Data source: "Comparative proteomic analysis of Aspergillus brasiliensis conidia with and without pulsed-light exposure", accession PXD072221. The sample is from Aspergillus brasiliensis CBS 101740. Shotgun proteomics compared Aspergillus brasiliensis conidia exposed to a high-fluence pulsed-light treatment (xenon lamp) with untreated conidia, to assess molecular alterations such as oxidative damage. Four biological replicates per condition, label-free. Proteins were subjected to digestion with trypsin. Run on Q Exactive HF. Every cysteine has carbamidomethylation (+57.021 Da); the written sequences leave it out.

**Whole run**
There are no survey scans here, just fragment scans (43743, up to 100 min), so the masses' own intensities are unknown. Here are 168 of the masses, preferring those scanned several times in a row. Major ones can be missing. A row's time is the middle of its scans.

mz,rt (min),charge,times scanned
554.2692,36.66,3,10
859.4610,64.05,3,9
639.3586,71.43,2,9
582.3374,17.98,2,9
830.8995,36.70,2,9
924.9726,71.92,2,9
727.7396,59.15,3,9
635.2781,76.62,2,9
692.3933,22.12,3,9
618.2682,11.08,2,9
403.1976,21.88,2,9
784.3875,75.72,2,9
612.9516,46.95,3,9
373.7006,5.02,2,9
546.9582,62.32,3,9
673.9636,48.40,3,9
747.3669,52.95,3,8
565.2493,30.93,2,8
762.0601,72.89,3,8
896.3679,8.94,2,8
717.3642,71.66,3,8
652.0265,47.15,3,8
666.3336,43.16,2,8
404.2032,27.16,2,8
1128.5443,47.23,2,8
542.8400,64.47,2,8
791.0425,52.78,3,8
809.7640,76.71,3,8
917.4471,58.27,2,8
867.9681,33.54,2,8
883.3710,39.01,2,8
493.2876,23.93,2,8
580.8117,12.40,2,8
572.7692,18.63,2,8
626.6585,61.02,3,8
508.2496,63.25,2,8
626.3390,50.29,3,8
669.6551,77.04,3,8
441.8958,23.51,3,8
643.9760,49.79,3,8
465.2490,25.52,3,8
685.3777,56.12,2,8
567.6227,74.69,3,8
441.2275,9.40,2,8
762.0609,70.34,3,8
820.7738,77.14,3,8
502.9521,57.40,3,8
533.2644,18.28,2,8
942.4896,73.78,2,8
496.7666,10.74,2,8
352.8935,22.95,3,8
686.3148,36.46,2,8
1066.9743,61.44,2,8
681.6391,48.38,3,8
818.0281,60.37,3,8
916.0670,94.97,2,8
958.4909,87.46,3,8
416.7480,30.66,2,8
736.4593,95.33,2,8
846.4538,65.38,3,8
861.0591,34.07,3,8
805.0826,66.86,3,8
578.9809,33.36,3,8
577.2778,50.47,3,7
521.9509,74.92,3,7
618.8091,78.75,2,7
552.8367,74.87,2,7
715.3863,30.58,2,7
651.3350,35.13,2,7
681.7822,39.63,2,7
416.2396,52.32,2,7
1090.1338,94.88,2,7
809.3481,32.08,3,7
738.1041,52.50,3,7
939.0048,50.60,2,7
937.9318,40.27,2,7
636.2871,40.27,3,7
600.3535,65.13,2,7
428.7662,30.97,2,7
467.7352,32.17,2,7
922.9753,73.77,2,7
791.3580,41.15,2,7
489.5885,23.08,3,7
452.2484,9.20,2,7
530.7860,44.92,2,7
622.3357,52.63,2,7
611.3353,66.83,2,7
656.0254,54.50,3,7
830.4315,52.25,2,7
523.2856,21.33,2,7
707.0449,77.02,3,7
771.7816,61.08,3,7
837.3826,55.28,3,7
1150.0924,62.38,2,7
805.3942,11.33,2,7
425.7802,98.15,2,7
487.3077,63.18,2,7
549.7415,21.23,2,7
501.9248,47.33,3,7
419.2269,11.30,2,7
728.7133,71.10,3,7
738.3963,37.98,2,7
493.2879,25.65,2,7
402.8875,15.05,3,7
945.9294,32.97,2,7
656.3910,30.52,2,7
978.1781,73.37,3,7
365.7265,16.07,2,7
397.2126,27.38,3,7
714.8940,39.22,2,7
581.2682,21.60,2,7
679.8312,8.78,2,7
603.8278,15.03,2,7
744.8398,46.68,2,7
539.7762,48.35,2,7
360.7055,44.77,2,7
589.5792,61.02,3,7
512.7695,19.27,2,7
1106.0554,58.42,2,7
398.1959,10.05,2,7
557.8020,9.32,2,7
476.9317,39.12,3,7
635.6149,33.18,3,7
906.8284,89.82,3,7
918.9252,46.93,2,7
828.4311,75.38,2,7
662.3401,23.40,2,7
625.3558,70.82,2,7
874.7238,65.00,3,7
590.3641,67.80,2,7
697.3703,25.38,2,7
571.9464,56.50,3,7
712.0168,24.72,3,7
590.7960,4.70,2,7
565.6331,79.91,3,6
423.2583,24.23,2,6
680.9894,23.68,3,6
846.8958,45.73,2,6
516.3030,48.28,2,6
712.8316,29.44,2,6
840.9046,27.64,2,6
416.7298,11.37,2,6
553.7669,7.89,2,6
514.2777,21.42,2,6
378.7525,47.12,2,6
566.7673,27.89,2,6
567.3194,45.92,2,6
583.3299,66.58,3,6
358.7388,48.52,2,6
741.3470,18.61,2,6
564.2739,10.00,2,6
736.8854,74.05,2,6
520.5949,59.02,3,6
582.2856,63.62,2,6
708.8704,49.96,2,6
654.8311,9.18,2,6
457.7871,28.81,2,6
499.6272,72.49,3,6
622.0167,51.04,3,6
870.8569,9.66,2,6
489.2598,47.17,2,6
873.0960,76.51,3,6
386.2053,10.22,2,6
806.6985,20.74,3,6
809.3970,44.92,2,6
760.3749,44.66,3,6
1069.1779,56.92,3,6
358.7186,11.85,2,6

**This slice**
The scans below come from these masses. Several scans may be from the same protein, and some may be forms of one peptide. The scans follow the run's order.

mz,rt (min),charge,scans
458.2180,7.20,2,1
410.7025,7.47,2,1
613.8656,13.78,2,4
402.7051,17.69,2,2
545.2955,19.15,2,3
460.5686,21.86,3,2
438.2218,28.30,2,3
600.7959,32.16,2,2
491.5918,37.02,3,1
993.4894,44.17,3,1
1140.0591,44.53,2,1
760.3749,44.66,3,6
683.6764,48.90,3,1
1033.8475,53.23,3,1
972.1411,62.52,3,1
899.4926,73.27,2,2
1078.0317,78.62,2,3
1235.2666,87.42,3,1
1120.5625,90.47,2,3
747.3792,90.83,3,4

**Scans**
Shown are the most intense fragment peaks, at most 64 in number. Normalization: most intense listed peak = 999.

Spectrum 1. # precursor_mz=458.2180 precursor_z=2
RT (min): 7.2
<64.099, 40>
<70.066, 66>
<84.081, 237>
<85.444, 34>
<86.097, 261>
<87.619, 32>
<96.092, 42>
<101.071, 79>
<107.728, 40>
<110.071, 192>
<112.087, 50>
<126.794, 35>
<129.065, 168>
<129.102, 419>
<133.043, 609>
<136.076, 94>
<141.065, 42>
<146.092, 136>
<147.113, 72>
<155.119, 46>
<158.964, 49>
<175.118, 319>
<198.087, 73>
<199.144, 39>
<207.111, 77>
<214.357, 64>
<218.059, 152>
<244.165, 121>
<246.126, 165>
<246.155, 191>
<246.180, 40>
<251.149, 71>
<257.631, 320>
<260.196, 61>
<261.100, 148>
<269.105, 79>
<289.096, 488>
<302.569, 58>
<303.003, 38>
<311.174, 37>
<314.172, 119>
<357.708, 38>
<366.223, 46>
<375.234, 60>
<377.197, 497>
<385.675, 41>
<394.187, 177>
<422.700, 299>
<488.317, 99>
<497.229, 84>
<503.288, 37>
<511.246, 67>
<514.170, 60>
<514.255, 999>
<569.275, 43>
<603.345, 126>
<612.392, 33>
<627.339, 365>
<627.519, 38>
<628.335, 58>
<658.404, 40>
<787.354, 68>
Fragment assignments: {"y4": 514.255, "immonium C(cam)": 133.043, "y3": 377.197, "b3": 289.096, "y5": 627.339, "y4++": 257.631, "y1": 175.118, "y7++": 422.700, "immonium L/I": 86.097, "immonium H": 110.071, "y2": 246.155, "y6++": 394.187, "b2": 129.065, "int(GC)": 218.059, "a3": 261.100, "y5++": 314.172, "y4-NH3": 497.229, "a2": 101.071, "int(HM)": 269.105, "int(IH)": 251.149, "immonium R-NH3": 112.087, "y6-NH3++": 385.675}
ID: AGCIHMAR
Confidence in the match: 99%
Lower-ranked matches: none

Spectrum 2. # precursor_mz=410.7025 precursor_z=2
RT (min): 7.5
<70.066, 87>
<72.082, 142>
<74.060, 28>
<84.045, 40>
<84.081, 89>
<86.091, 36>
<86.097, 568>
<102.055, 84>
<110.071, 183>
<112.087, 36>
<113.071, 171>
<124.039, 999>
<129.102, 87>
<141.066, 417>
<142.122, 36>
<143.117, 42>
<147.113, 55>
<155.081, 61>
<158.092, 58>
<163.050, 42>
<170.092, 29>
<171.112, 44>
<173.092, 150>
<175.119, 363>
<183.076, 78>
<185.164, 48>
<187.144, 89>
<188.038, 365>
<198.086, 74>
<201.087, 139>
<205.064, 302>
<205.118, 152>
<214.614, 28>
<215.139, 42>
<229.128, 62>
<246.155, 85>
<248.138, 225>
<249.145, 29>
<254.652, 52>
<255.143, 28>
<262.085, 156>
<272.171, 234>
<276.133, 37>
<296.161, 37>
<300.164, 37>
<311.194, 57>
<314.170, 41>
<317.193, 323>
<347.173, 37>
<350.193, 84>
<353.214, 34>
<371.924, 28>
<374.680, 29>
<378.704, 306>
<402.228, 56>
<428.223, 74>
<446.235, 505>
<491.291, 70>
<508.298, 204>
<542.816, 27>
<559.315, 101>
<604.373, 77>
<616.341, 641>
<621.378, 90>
Fragment assignments: {"y6": 616.341, "immonium L/I": 86.097, "y4": 446.235, "b2-CH4SO": 141.066, "y1": 175.119, "y3": 317.193, "p-CH4SO++": 378.704, "b2": 205.064, "b3": 262.085, "y5": 559.315, "y2": 246.155, "immonium E": 102.055, "y4-H2O": 428.223, "b3-CH4SO": 198.086, "y2-NH3": 229.128, "y1-NH3": 158.092, "int(IEA)": 314.170, "immonium E-H2O": 84.045, "int(IEA-H2O)": 296.161, "y3-NH3": 300.164, "immonium R-NH3": 112.087, "y4-H2O++": 214.614}
ID: GM[+15.9949]GIEAAR
Confidence in the match: 99%
Lower-ranked matches: none

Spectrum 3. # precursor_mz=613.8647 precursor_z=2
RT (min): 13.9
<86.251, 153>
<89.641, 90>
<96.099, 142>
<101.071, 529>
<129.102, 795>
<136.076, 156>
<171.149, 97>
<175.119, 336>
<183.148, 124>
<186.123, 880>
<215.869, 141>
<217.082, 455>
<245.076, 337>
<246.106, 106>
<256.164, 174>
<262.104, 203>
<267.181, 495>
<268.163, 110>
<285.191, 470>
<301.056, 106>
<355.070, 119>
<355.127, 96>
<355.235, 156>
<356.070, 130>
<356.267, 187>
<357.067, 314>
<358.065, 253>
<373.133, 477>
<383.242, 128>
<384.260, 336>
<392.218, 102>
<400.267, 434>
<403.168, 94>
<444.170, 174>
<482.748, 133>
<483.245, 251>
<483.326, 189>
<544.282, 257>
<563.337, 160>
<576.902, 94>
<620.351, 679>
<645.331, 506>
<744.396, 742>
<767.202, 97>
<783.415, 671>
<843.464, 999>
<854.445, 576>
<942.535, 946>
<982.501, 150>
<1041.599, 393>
Fragment assignments: {"y9": 843.464, "y10": 942.535, "b2": 186.123, "y8": 744.396, "y7": 645.331, "b3-H2O": 267.181, "b3": 285.191, "y11": 1041.599, "y1": 175.119, "b4": 384.260, "y6": 544.282, "b5": 483.326, "a4": 356.267, "b3-NH3": 268.163}
ID: GKVVVVTGASGPR
Confidence in the match: 99%
Lower-ranked matches: none
Likely also present: DEQAYGYPKR (2+), giving b2 245.076, b3 373.133, y3 400.267, b4 444.170, y5 620.351, y6 783.415, y7 854.445

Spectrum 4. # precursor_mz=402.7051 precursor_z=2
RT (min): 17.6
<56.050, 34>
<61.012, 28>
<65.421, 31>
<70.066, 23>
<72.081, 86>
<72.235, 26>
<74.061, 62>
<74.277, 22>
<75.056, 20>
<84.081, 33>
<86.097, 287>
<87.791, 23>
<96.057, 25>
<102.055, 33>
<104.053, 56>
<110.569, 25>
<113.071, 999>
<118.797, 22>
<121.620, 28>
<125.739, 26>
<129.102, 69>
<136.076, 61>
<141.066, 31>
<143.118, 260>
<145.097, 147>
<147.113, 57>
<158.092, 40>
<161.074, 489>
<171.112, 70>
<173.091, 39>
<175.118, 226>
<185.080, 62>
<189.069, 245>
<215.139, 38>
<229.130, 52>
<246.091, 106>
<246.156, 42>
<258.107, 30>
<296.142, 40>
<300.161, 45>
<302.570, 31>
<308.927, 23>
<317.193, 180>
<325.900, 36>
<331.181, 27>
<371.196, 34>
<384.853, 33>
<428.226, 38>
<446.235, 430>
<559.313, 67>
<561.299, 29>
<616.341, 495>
Against scan 2, the neutral mass is about 15.99 Da lighter. Shared peaks include scan 2's y1, y2, y3, y4, y5 and y6. Moved by the same mass: scan 2's b2 to 189.069, b3 to 246.091.
Fragment assignments: {"y6": 616.341, "a2": 161.074, "y4": 446.235, "immonium L/I": 86.097, "int(GI-CO)": 143.118, "b2": 189.069, "y1": 175.118, "y3": 317.193, "b3": 246.091, "int(GI)": 171.112, "y5": 559.313, "immonium M": 104.053, "y2-NH3": 229.130, "y6-NH3++": 300.161, "y2": 246.156, "y1-NH3": 158.092, "y4-H2O": 428.226, "immonium E": 102.055}
ID: GMGIEAAR
Confidence in the match: 99%
Lower-ranked matches: none

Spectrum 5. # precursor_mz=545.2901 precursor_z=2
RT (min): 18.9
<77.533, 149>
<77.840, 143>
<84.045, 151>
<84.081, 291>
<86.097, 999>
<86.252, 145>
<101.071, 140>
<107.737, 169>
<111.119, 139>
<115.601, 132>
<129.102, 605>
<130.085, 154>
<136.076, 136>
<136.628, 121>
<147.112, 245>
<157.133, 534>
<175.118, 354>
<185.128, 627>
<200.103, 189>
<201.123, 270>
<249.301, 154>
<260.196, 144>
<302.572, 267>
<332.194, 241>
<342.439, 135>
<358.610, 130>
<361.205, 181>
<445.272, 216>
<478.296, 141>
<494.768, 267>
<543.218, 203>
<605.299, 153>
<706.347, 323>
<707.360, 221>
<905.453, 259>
Fragment assignments: {"immonium L/I": 86.097, "b2": 185.128, "y1-H2O": 129.102, "a2": 157.133, "y7": 706.347, "immonium K-NH3": 84.081, "y9": 905.453, "y1": 147.112, "y4": 332.194, "y5": 445.272, "int(AQ)": 200.103, "y1-NH3": 130.085, "y6": 605.299, "immonium Q-NH3": 84.045, "immonium Q": 101.071}
ID: LAAQTCLGAGK
Confidence in the match: 99%
Lower-ranked matches: none

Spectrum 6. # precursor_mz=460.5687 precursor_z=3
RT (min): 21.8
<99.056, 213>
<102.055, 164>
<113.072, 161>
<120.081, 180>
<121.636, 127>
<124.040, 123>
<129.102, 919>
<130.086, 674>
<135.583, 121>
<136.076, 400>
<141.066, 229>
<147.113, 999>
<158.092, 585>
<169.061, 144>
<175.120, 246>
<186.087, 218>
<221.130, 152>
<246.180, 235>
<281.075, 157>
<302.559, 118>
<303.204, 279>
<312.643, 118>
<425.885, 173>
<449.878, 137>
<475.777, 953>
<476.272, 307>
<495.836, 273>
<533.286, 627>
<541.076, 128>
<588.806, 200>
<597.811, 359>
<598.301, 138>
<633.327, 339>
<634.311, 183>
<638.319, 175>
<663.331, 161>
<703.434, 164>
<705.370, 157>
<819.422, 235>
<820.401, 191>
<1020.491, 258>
Fragment assignments: {"y1": 147.113, "y8++": 475.777, "y1-H2O": 129.102, "y1-NH3": 130.086, "y9++": 533.286, "a2": 158.092, "immonium Y": 136.076, "y10++": 597.811, "y11++": 633.327, "y3": 303.204, "y2": 246.180, "b2": 186.087, "y10-H2O++": 588.806, "immonium E": 102.055, "b2-NH3": 169.061}
ID: NAEDLRNTYGVK
Confidence in the match: 99%
Lower-ranked matches: none

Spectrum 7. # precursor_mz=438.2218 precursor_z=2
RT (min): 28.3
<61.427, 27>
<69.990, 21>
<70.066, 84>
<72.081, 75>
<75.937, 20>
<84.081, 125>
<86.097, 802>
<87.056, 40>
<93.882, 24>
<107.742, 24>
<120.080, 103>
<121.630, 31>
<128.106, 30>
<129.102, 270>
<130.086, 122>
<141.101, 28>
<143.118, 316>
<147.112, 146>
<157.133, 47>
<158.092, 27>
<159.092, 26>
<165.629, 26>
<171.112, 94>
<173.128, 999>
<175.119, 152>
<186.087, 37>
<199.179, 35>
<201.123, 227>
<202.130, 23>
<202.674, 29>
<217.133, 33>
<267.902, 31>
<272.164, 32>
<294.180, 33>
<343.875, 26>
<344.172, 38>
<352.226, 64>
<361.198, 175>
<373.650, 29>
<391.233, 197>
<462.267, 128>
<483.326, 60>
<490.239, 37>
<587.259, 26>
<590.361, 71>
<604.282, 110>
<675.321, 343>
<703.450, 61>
Fragment assignments: {"a2": 173.128, "immonium L/I": 86.097, "y5": 675.321, "b2": 201.123, "y2": 361.198, "y1": 175.119, "y4": 604.282, "immonium N": 87.056, "y2-NH3": 344.172, "int(AN)": 186.087, "y3": 490.239, "b3": 272.164, "y1-NH3": 158.092, "immonium W": 159.092, "y4-NH3": 587.259}
ID: SLANEWR
Confidence in the match: 98%
Lower-ranked matches: none
Likely also present: GLIKAPFK (2+), giving y1 147.112, b2 171.112, y2 294.180, y3 391.233, y4 462.267, b5 483.326, y6 703.450

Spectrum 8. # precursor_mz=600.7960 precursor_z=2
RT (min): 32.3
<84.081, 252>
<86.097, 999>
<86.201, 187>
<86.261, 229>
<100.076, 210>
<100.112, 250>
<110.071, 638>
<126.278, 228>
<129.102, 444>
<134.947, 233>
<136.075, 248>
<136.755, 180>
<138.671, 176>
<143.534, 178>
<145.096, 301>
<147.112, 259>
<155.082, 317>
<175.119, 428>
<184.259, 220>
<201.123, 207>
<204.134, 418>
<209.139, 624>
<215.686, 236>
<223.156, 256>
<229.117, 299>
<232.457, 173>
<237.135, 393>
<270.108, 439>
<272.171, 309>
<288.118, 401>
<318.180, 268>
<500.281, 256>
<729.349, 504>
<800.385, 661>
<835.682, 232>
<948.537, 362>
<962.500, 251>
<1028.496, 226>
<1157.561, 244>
Fragment assignments: {"immonium L/I": 86.097, "y7": 800.385, "y6": 729.349, "b3-H2O": 270.108, "y1": 175.119, "b3": 288.118, "b2-H2O": 155.082, "y2": 272.171, "a2": 145.096, "y4": 500.281, "y9": 1028.496}
ID: ATDLANDDLPR
Confidence in the match: 99%
Lower-ranked matches: none

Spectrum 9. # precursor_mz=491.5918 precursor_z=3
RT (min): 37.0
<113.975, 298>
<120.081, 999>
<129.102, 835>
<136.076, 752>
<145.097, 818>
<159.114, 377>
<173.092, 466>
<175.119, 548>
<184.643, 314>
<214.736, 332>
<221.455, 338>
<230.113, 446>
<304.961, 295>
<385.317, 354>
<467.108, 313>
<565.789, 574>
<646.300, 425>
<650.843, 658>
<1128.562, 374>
Fragment assignments: {"a2": 145.097, "y11++": 650.843, "y9++": 565.789, "y1": 175.119, "b2": 173.092, "b3": 230.113}
ID: TAGIWAANEIDRR
Confidence in the match: 90%
Lower-ranked matches: none

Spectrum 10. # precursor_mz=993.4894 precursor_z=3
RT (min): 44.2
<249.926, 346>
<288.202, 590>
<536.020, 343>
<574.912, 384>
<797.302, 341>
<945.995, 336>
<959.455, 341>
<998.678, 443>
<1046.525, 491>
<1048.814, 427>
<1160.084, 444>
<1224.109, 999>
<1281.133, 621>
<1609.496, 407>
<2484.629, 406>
Fragment assignments: {"y23++": 1224.109, "y2": 288.202, "y19++": 1046.525, "y21++": 1160.084}
ID: GCAELGANIALTYSSRPQGGEKNAEDLR via the M+1 peak
Confidence in the match: 60%
Lower-ranked matches: none

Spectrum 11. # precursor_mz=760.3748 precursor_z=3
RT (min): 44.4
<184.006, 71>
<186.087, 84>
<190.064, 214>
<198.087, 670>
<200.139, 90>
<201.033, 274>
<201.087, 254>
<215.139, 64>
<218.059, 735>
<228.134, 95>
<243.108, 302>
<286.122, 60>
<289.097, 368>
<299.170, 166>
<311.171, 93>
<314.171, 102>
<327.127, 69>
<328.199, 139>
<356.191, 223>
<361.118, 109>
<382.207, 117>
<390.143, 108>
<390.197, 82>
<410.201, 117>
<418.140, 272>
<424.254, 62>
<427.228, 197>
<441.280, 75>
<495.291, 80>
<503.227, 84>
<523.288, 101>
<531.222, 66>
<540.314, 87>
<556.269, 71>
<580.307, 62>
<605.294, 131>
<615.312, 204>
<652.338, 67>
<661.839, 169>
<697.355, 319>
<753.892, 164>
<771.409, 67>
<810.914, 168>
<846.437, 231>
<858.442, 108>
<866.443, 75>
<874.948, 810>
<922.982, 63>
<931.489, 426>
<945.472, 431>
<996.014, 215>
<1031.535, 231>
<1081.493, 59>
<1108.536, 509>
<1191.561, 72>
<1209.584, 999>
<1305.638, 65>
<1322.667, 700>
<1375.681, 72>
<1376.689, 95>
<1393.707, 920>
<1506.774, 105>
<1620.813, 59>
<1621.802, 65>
Fragment assignments: {"y11": 1209.584, "y13": 1393.707, "y17++": 874.948, "b2": 218.059, "y12": 1322.667, "y10": 1108.536, "y9": 945.472, "y18++": 931.489, "b3": 289.097, "y13++": 697.355, "int(GAN)": 243.108, "b4": 418.140, "int(AE)": 201.087, "y16++": 846.437, "y20++": 1031.535, "int(LGAN)": 356.191, "y19++": 996.014, "a2": 190.064, "y6": 615.312, "y12++": 661.839, "y15++": 810.914, "int(ANI)": 299.170, "y14++": 753.892, "y11++": 605.294, "int(CAE)": 361.118, "y8": 858.442, "a4": 390.143, "int(AEL)": 314.171, "int(NI)": 228.134, "y13-NH3": 1376.689, "int(NI-CO)": 200.139, "a5": 503.227, "int(AN)": 186.087, "y4": 390.197, "y17-NH3++": 866.443, "y13-H2O": 1375.681, "y7": 771.409, "b5": 531.222, "y12-NH3": 1305.638, "int(LT)": 215.139, "y18-NH3++": 922.982}
ID: GCAELGANIALTYSSRPQGGEK
Confidence in the match: 99%
Lower-ranked matches: none

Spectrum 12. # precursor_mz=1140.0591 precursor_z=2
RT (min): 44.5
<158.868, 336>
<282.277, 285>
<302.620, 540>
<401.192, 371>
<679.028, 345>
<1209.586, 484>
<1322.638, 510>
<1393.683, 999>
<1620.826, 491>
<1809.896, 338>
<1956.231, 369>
Fragment assignments: {"y13": 1393.683, "y15": 1620.826, "y11": 1209.586}
ID: GCAELGANIALTYSSRPQGGEK
Confidence in the match: 60%
Lower-ranked matches: none

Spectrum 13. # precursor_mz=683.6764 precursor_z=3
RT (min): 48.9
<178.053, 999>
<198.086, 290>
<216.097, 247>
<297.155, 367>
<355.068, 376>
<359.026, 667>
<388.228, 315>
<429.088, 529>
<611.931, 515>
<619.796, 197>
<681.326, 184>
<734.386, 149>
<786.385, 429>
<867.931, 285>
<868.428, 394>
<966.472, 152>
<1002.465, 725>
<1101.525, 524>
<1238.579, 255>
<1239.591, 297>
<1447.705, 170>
Fragment assignments: {"y8": 1002.465, "y9": 1101.525, "y6": 786.385, "y15++ isotope": 868.428, "b3-H2O": 297.155, "y3": 388.228, "y10 isotope": 1239.591, "b2-H2O": 198.086, "y15++": 867.931, "y10": 1238.579, "b2": 216.097, "y10++": 619.796, "b7-NH3": 681.326, "y12-H2O": 1447.705}
ID: QSVPATNIHVSEPWDVNR
Confidence in the match: 90%
Lower-ranked matches: none

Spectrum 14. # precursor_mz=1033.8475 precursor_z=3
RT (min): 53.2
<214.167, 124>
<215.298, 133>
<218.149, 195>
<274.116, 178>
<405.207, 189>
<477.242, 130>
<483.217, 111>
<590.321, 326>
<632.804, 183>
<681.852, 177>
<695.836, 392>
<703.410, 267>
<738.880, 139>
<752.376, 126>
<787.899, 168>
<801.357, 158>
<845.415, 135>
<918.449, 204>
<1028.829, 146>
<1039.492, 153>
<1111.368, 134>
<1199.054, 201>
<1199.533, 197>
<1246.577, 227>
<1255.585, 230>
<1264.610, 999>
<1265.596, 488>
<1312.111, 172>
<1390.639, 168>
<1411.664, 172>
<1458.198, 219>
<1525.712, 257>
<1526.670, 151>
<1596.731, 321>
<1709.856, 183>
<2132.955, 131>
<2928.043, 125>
Fragment assignments: {"y11": 1264.610, "b14++": 695.836, "b6": 590.321, "y14": 1596.731, "b7": 703.410, "y13": 1525.712, "y23++": 1255.585, "y23-H2O++": 1246.577, "b18++": 918.449, "y22++": 1199.054, "y2": 218.149, "int(GSFI)": 405.207, "y11++": 632.804, "y15": 1709.856, "y24++": 1312.111, "y12": 1411.664, "b16++": 787.899, "b14": 1390.639, "y9": 1039.492, "b5": 477.242, "b15++": 752.376, "int(PQEQ)": 483.217}
ID: GKGSFIITSSMSGHIANFPQEQTSYNVAK
Confidence in the match: 90%
Lower-ranked matches: none

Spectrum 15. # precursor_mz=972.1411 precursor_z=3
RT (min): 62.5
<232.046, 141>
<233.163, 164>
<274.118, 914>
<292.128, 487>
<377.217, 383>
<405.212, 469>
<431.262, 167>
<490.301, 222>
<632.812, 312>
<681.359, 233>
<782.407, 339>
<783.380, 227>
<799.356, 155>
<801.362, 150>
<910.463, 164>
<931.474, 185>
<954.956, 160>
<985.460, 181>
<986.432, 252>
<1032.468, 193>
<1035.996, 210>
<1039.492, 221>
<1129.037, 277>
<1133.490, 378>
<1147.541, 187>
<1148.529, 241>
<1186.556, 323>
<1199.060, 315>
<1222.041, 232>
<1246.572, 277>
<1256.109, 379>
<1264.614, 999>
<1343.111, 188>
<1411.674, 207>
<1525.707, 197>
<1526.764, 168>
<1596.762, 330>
Compared with scan 14, the neutral mass is about 185.12 Da lighter. The peaks in common include that scan's y9, y11, y11++, y12, y13, y14 and y22++. Moved by the same mass: that scan's b5 to 292.128 (b3 here), b6 to 405.212 (b4 here).
Fragment assignments: {"y11": 1264.614, "b3-H2O": 274.118, "b3": 292.128, "b4": 405.212, "a4": 377.217, "y7": 782.407, "y14": 1596.762, "y22++": 1199.060, "y11++": 632.812, "y21++": 1148.529, "y6": 681.359, "y9": 1039.492, "y12": 1411.674, "y13": 1525.707, "y4": 431.262, "y8": 910.463}
ID: GSFIITSSMSGHIANFPQEQTSYNVAK
Confidence in the match: 99%
Lower-ranked matches: none

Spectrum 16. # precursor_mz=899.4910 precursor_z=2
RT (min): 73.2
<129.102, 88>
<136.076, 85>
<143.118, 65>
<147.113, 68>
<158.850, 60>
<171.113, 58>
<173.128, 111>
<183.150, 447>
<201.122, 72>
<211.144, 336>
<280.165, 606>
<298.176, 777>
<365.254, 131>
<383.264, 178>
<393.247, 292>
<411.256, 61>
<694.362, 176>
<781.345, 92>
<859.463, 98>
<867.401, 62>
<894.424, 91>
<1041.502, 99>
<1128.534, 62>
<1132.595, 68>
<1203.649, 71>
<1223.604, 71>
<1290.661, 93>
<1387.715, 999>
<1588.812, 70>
Fragment assignments: {"y13": 1387.715, "b3": 298.176, "b3-H2O": 280.165, "a2": 183.150, "b2": 211.144, "b4-H2O": 393.247, "a4": 383.264, "y13++": 694.362, "int(IS-CO)": 173.128, "y7": 859.463, "y12": 1290.661, "y1-H2O": 129.102, "int(IS)": 201.122, "y11": 1203.649, "y1": 147.113, "y10": 1132.595, "b4": 411.256}
ID: PISIPSASSVHDLFSLK
Confidence in the match: 99%
Lower-ranked matches: none

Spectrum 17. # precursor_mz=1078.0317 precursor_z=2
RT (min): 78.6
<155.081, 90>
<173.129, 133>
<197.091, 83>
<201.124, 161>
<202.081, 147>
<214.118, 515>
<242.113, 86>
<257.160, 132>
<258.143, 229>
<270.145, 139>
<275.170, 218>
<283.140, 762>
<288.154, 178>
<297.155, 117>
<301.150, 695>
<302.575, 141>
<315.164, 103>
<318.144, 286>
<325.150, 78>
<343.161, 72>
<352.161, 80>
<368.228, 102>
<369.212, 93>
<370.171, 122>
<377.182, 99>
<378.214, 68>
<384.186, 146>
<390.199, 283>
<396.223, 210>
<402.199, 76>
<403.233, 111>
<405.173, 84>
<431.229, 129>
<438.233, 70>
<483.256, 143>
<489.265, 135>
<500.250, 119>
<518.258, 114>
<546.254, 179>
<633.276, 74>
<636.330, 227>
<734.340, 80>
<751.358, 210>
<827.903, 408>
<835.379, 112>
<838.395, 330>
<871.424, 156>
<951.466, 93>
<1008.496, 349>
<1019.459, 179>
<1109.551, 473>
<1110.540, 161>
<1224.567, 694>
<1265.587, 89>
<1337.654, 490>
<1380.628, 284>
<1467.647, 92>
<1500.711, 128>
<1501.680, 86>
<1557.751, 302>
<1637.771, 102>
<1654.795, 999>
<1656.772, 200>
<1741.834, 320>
Fragment assignments: {"y15": 1654.795, "b3-H2O": 283.140, "b3": 301.150, "y11": 1224.567, "b2": 214.118, "y12": 1337.654, "y10": 1109.551, "y15++": 827.903, "y9": 1008.496, "y7": 838.395, "y16": 1741.834, "y14": 1557.751, "int(PGY)": 318.144, "y3": 390.199, "y2-NH3": 258.143, "y5": 636.330, "y2": 275.170, "y6": 751.358, "b4-H2O": 396.223, "int(PGYID)": 546.254, "int(SIS)": 288.154, "int(SI)": 201.124, "y16++": 871.424, "int(NS)": 202.081, "b5-H2O": 483.256, "int(SIS-H2O)": 270.145, "y4": 489.265, "int(SI-CO)": 173.129, "y2-H2O": 257.160, "int(PGYI)": 431.229, "y13": 1500.711, "int(NSI-H2O)": 297.155, "int(NSI)": 315.164, "y15-NH3": 1637.771, "y8": 951.466, "int(PG)": 155.081, "int(SPG)": 242.113, "int(SPGY)": 405.173, "b2-NH3": 197.091, "y6-NH3": 734.340, "int(NSIS)": 402.199, "int(VDQ)": 343.161}
ID: VNSISPGYIDTGLSDFVDQK
Confidence in the match: 99%
Lower-ranked matches: none

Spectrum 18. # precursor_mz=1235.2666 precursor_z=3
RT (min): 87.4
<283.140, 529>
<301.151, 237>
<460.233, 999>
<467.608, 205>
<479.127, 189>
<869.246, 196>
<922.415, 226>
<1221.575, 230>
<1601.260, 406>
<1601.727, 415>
Fragment assignments: {"y4": 460.233, "b3-H2O": 283.140, "y28++": 1601.260, "b3": 301.151, "y10": 1221.575, "y8": 922.415}
ID: VNSISPGYIDTGLSDFVDQKTQDLWMSMIPMGR via the M+2 peak
Confidence in the match: 60%
Lower-ranked matches: none

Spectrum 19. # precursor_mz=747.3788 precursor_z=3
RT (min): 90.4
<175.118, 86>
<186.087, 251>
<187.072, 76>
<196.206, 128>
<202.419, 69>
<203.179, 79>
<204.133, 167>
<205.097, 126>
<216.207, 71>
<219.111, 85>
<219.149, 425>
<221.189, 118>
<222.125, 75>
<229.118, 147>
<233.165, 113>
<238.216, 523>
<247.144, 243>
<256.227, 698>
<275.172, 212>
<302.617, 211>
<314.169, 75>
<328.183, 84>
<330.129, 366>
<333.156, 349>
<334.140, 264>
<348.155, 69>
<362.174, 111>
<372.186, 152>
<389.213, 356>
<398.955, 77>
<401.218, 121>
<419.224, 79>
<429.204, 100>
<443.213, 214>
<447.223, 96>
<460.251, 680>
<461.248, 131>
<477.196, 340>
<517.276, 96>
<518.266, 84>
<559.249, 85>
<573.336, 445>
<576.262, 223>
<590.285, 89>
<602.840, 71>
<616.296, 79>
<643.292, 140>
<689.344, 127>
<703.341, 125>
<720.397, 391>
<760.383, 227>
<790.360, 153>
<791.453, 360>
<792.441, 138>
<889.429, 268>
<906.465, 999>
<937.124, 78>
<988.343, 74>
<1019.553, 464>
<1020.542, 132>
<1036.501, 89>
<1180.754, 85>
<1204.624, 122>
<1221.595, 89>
Fragment assignments: {"y9": 906.465, "y5": 460.251, "y10": 1019.553, "y6": 573.336, "a2": 219.149, "y7": 720.397, "int(VDD)": 330.129, "y8": 791.453, "y4": 389.213, "int(FGQ)": 333.156, "b4": 477.196, "b8": 889.429, "int(EFG)": 334.140, "int(GQ)": 186.087, "b2": 247.144, "b7": 760.383, "b5": 576.262, "int(DDVL)": 443.213, "y3": 275.172, "y2": 204.133, "y4-NH3": 372.186, "int(ID)": 229.118, "b6": 689.344, "int(FG)": 205.097, "y12": 1204.624, "b3": 362.174, "int(IDAF)": 447.223, "b9": 1036.501, "b11": 1221.595, "int(AF)": 219.111, "int(DVL)": 328.183, "int(DA)": 187.072, "int(LAE)": 314.169, "int(AEF)": 348.155}
ID: FVDDVLAEFGQIDAFIANAGK
Confidence in the match: 99%
Lower-ranked matches: none

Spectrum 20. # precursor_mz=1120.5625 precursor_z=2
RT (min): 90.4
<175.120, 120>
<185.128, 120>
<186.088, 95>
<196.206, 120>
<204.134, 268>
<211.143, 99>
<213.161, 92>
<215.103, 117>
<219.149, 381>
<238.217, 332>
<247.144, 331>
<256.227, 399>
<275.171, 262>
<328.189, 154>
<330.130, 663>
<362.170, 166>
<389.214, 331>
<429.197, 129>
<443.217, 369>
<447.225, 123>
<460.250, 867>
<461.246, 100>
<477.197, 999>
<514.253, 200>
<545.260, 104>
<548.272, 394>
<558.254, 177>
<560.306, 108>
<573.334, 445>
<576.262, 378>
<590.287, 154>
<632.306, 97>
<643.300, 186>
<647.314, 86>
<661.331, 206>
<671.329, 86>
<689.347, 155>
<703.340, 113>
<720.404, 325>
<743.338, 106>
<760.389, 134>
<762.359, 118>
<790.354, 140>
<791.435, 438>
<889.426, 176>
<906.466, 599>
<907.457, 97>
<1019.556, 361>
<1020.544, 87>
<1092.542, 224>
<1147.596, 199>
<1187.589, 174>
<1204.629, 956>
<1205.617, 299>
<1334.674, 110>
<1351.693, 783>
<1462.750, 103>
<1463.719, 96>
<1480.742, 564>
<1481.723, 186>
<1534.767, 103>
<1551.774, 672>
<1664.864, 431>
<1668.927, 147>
The same neutral mass as scan 19, in a different charge state and at about the same time. Shared peaks include scan 19's y4, y5, y6, y7, y8, y9, y10 and y12.
Fragment assignments: {"b4": 477.197, "y12": 1204.629, "y5": 460.250, "y13": 1351.693, "y15": 1551.774, "int(VDD)": 330.130, "y9": 906.466, "y14": 1480.742, "y6": 573.334, "y8": 791.435, "y16": 1664.864, "a5": 548.272, "a2": 219.149, "b5": 576.262, "y5-NH3": 443.217, "y10": 1019.556, "b2": 247.144, "y4": 389.214, "y7": 720.404, "y2": 204.134, "y3": 275.171, "y11": 1147.596, "b5-H2O": 558.254, "b8": 889.426, "y12-NH3": 1187.589, "b3": 362.170, "b6": 689.347, "int(DVL)": 328.189, "b7": 760.389, "int(VDDV)": 429.197, "int(IDAF)": 447.225, "int(LA)": 185.128, "int(VD)": 215.103, "b12": 1334.674, "y14-H2O": 1462.750, "y15-NH3": 1534.767, "y14-NH3": 1463.719, "int(GQ)": 186.088, "int(VL)": 213.161}
ID: FVDDVLAEFGQIDAFIANAGK
Confidence in the match: 99%
Lower-ranked matches: none

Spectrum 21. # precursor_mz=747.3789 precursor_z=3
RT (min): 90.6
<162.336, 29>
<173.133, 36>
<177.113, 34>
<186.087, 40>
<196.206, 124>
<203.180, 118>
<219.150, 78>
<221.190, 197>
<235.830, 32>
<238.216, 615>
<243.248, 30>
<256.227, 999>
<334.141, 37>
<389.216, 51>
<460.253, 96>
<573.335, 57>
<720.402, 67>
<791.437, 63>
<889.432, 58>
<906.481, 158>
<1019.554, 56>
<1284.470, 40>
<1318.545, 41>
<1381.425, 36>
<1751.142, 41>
Same precursor as scan 19 and at about the same time. Shared peaks include that scan's b8, y4, y5, y6, y7, y8, y9 and y10.
Fragment assignments: {"y9": 906.481, "y5": 460.253, "a2": 219.150, "y7": 720.402, "y8": 791.437, "b8": 889.432, "y6": 573.335, "y10": 1019.554, "y4": 389.216, "int(EFG)": 334.141}
ID: FVDDVLAEFGQIDAFIANAGK
Confidence in the match: 90%
Lower-ranked matches: none

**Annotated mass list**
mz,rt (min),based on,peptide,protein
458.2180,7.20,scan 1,AGCIHMAR,L-xylulose reductase (A0A1L9UB81)
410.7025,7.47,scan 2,GM[+15.9949]GIEAAR,L-xylulose reductase (A0A1L9UB81)
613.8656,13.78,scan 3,GKVVVVTGASGPR,L-xylulose reductase (A0A1L9UB81)
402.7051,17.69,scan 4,GMGIEAAR,L-xylulose reductase (A0A1L9UB81)
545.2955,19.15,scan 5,LAAQTCLGAGK,Pyrroline-5-carboxylate reductase (A0A1L9UHY9)
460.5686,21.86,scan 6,NAEDLRNTYGVK,L-xylulose reductase (A0A1L9UB81)
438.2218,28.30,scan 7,SLANEWR,L-xylulose reductase (A0A1L9UB81)
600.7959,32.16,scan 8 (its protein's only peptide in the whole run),ATDLANDDLPR,Peripheral subunit-binding (PSBD) domain-containing protein (A0A1L9UVR6) (rests on one peptide)
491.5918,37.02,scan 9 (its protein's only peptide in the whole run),TAGIWAANEIDRR,Short-chain dehydrogenase (A0A1L9UFJ6) (rests on one peptide)
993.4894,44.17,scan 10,GCAELGANIALTYSSRPQGGEKNAEDLR via the M+1 peak (uncertain),"L-xylulose reductase (A0A1L9UB81), if the peptide is right"
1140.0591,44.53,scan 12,GCAELGANIALTYSSRPQGGEK (uncertain),"L-xylulose reductase (A0A1L9UB81), if the peptide is right"
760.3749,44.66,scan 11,GCAELGANIALTYSSRPQGGEK,L-xylulose reductase (A0A1L9UB81)
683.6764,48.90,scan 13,QSVPATNIHVSEPWDVNR,Pyrroline-5-carboxylate reductase (A0A1L9UHY9)
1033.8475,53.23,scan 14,GKGSFIITSSMSGHIANFPQEQTSYNVAK,L-xylulose reductase (A0A1L9UB81)
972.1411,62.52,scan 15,GSFIITSSMSGHIANFPQEQTSYNVAK,L-xylulose reductase (A0A1L9UB81)
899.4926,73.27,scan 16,PISIPSASSVHDLFSLK,L-xylulose reductase (A0A1L9UB81)
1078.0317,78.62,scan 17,VNSISPGYIDTGLSDFVDQK,L-xylulose reductase (A0A1L9UB81)
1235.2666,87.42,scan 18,VNSISPGYIDTGLSDFVDQKTQDLWMSMIPMGR via the M+2 peak (uncertain),"L-xylulose reductase (A0A1L9UB81), if the peptide is right"
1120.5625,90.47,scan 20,FVDDVLAEFGQIDAFIANAGK,L-xylulose reductase (A0A1L9UB81)
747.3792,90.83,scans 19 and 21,FVDDVLAEFGQIDAFIANAGK,L-xylulose reductase (A0A1L9UB81)

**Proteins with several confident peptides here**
- Scans 1, 2, 3, 4, 6, 7, 11, 14, 15, 16, 17, 19, 20 and 21: 11 peptides of L-xylulose reductase (ASPBRDRAFT_46084, A0A1L9UB81). These scans cover residues 41-112, 129-149, 189-232 and 237-256 of its 305 residues. Scans 10, 12 and 18 may belong here too.
- Scans 5 and 13: 2 peptides of Pyrroline-5-carboxylate reductase (ASPBRDRAFT_196747, A0A1L9UHY9). These scans cover residues 612-629 and 800-810 of its 870 residues.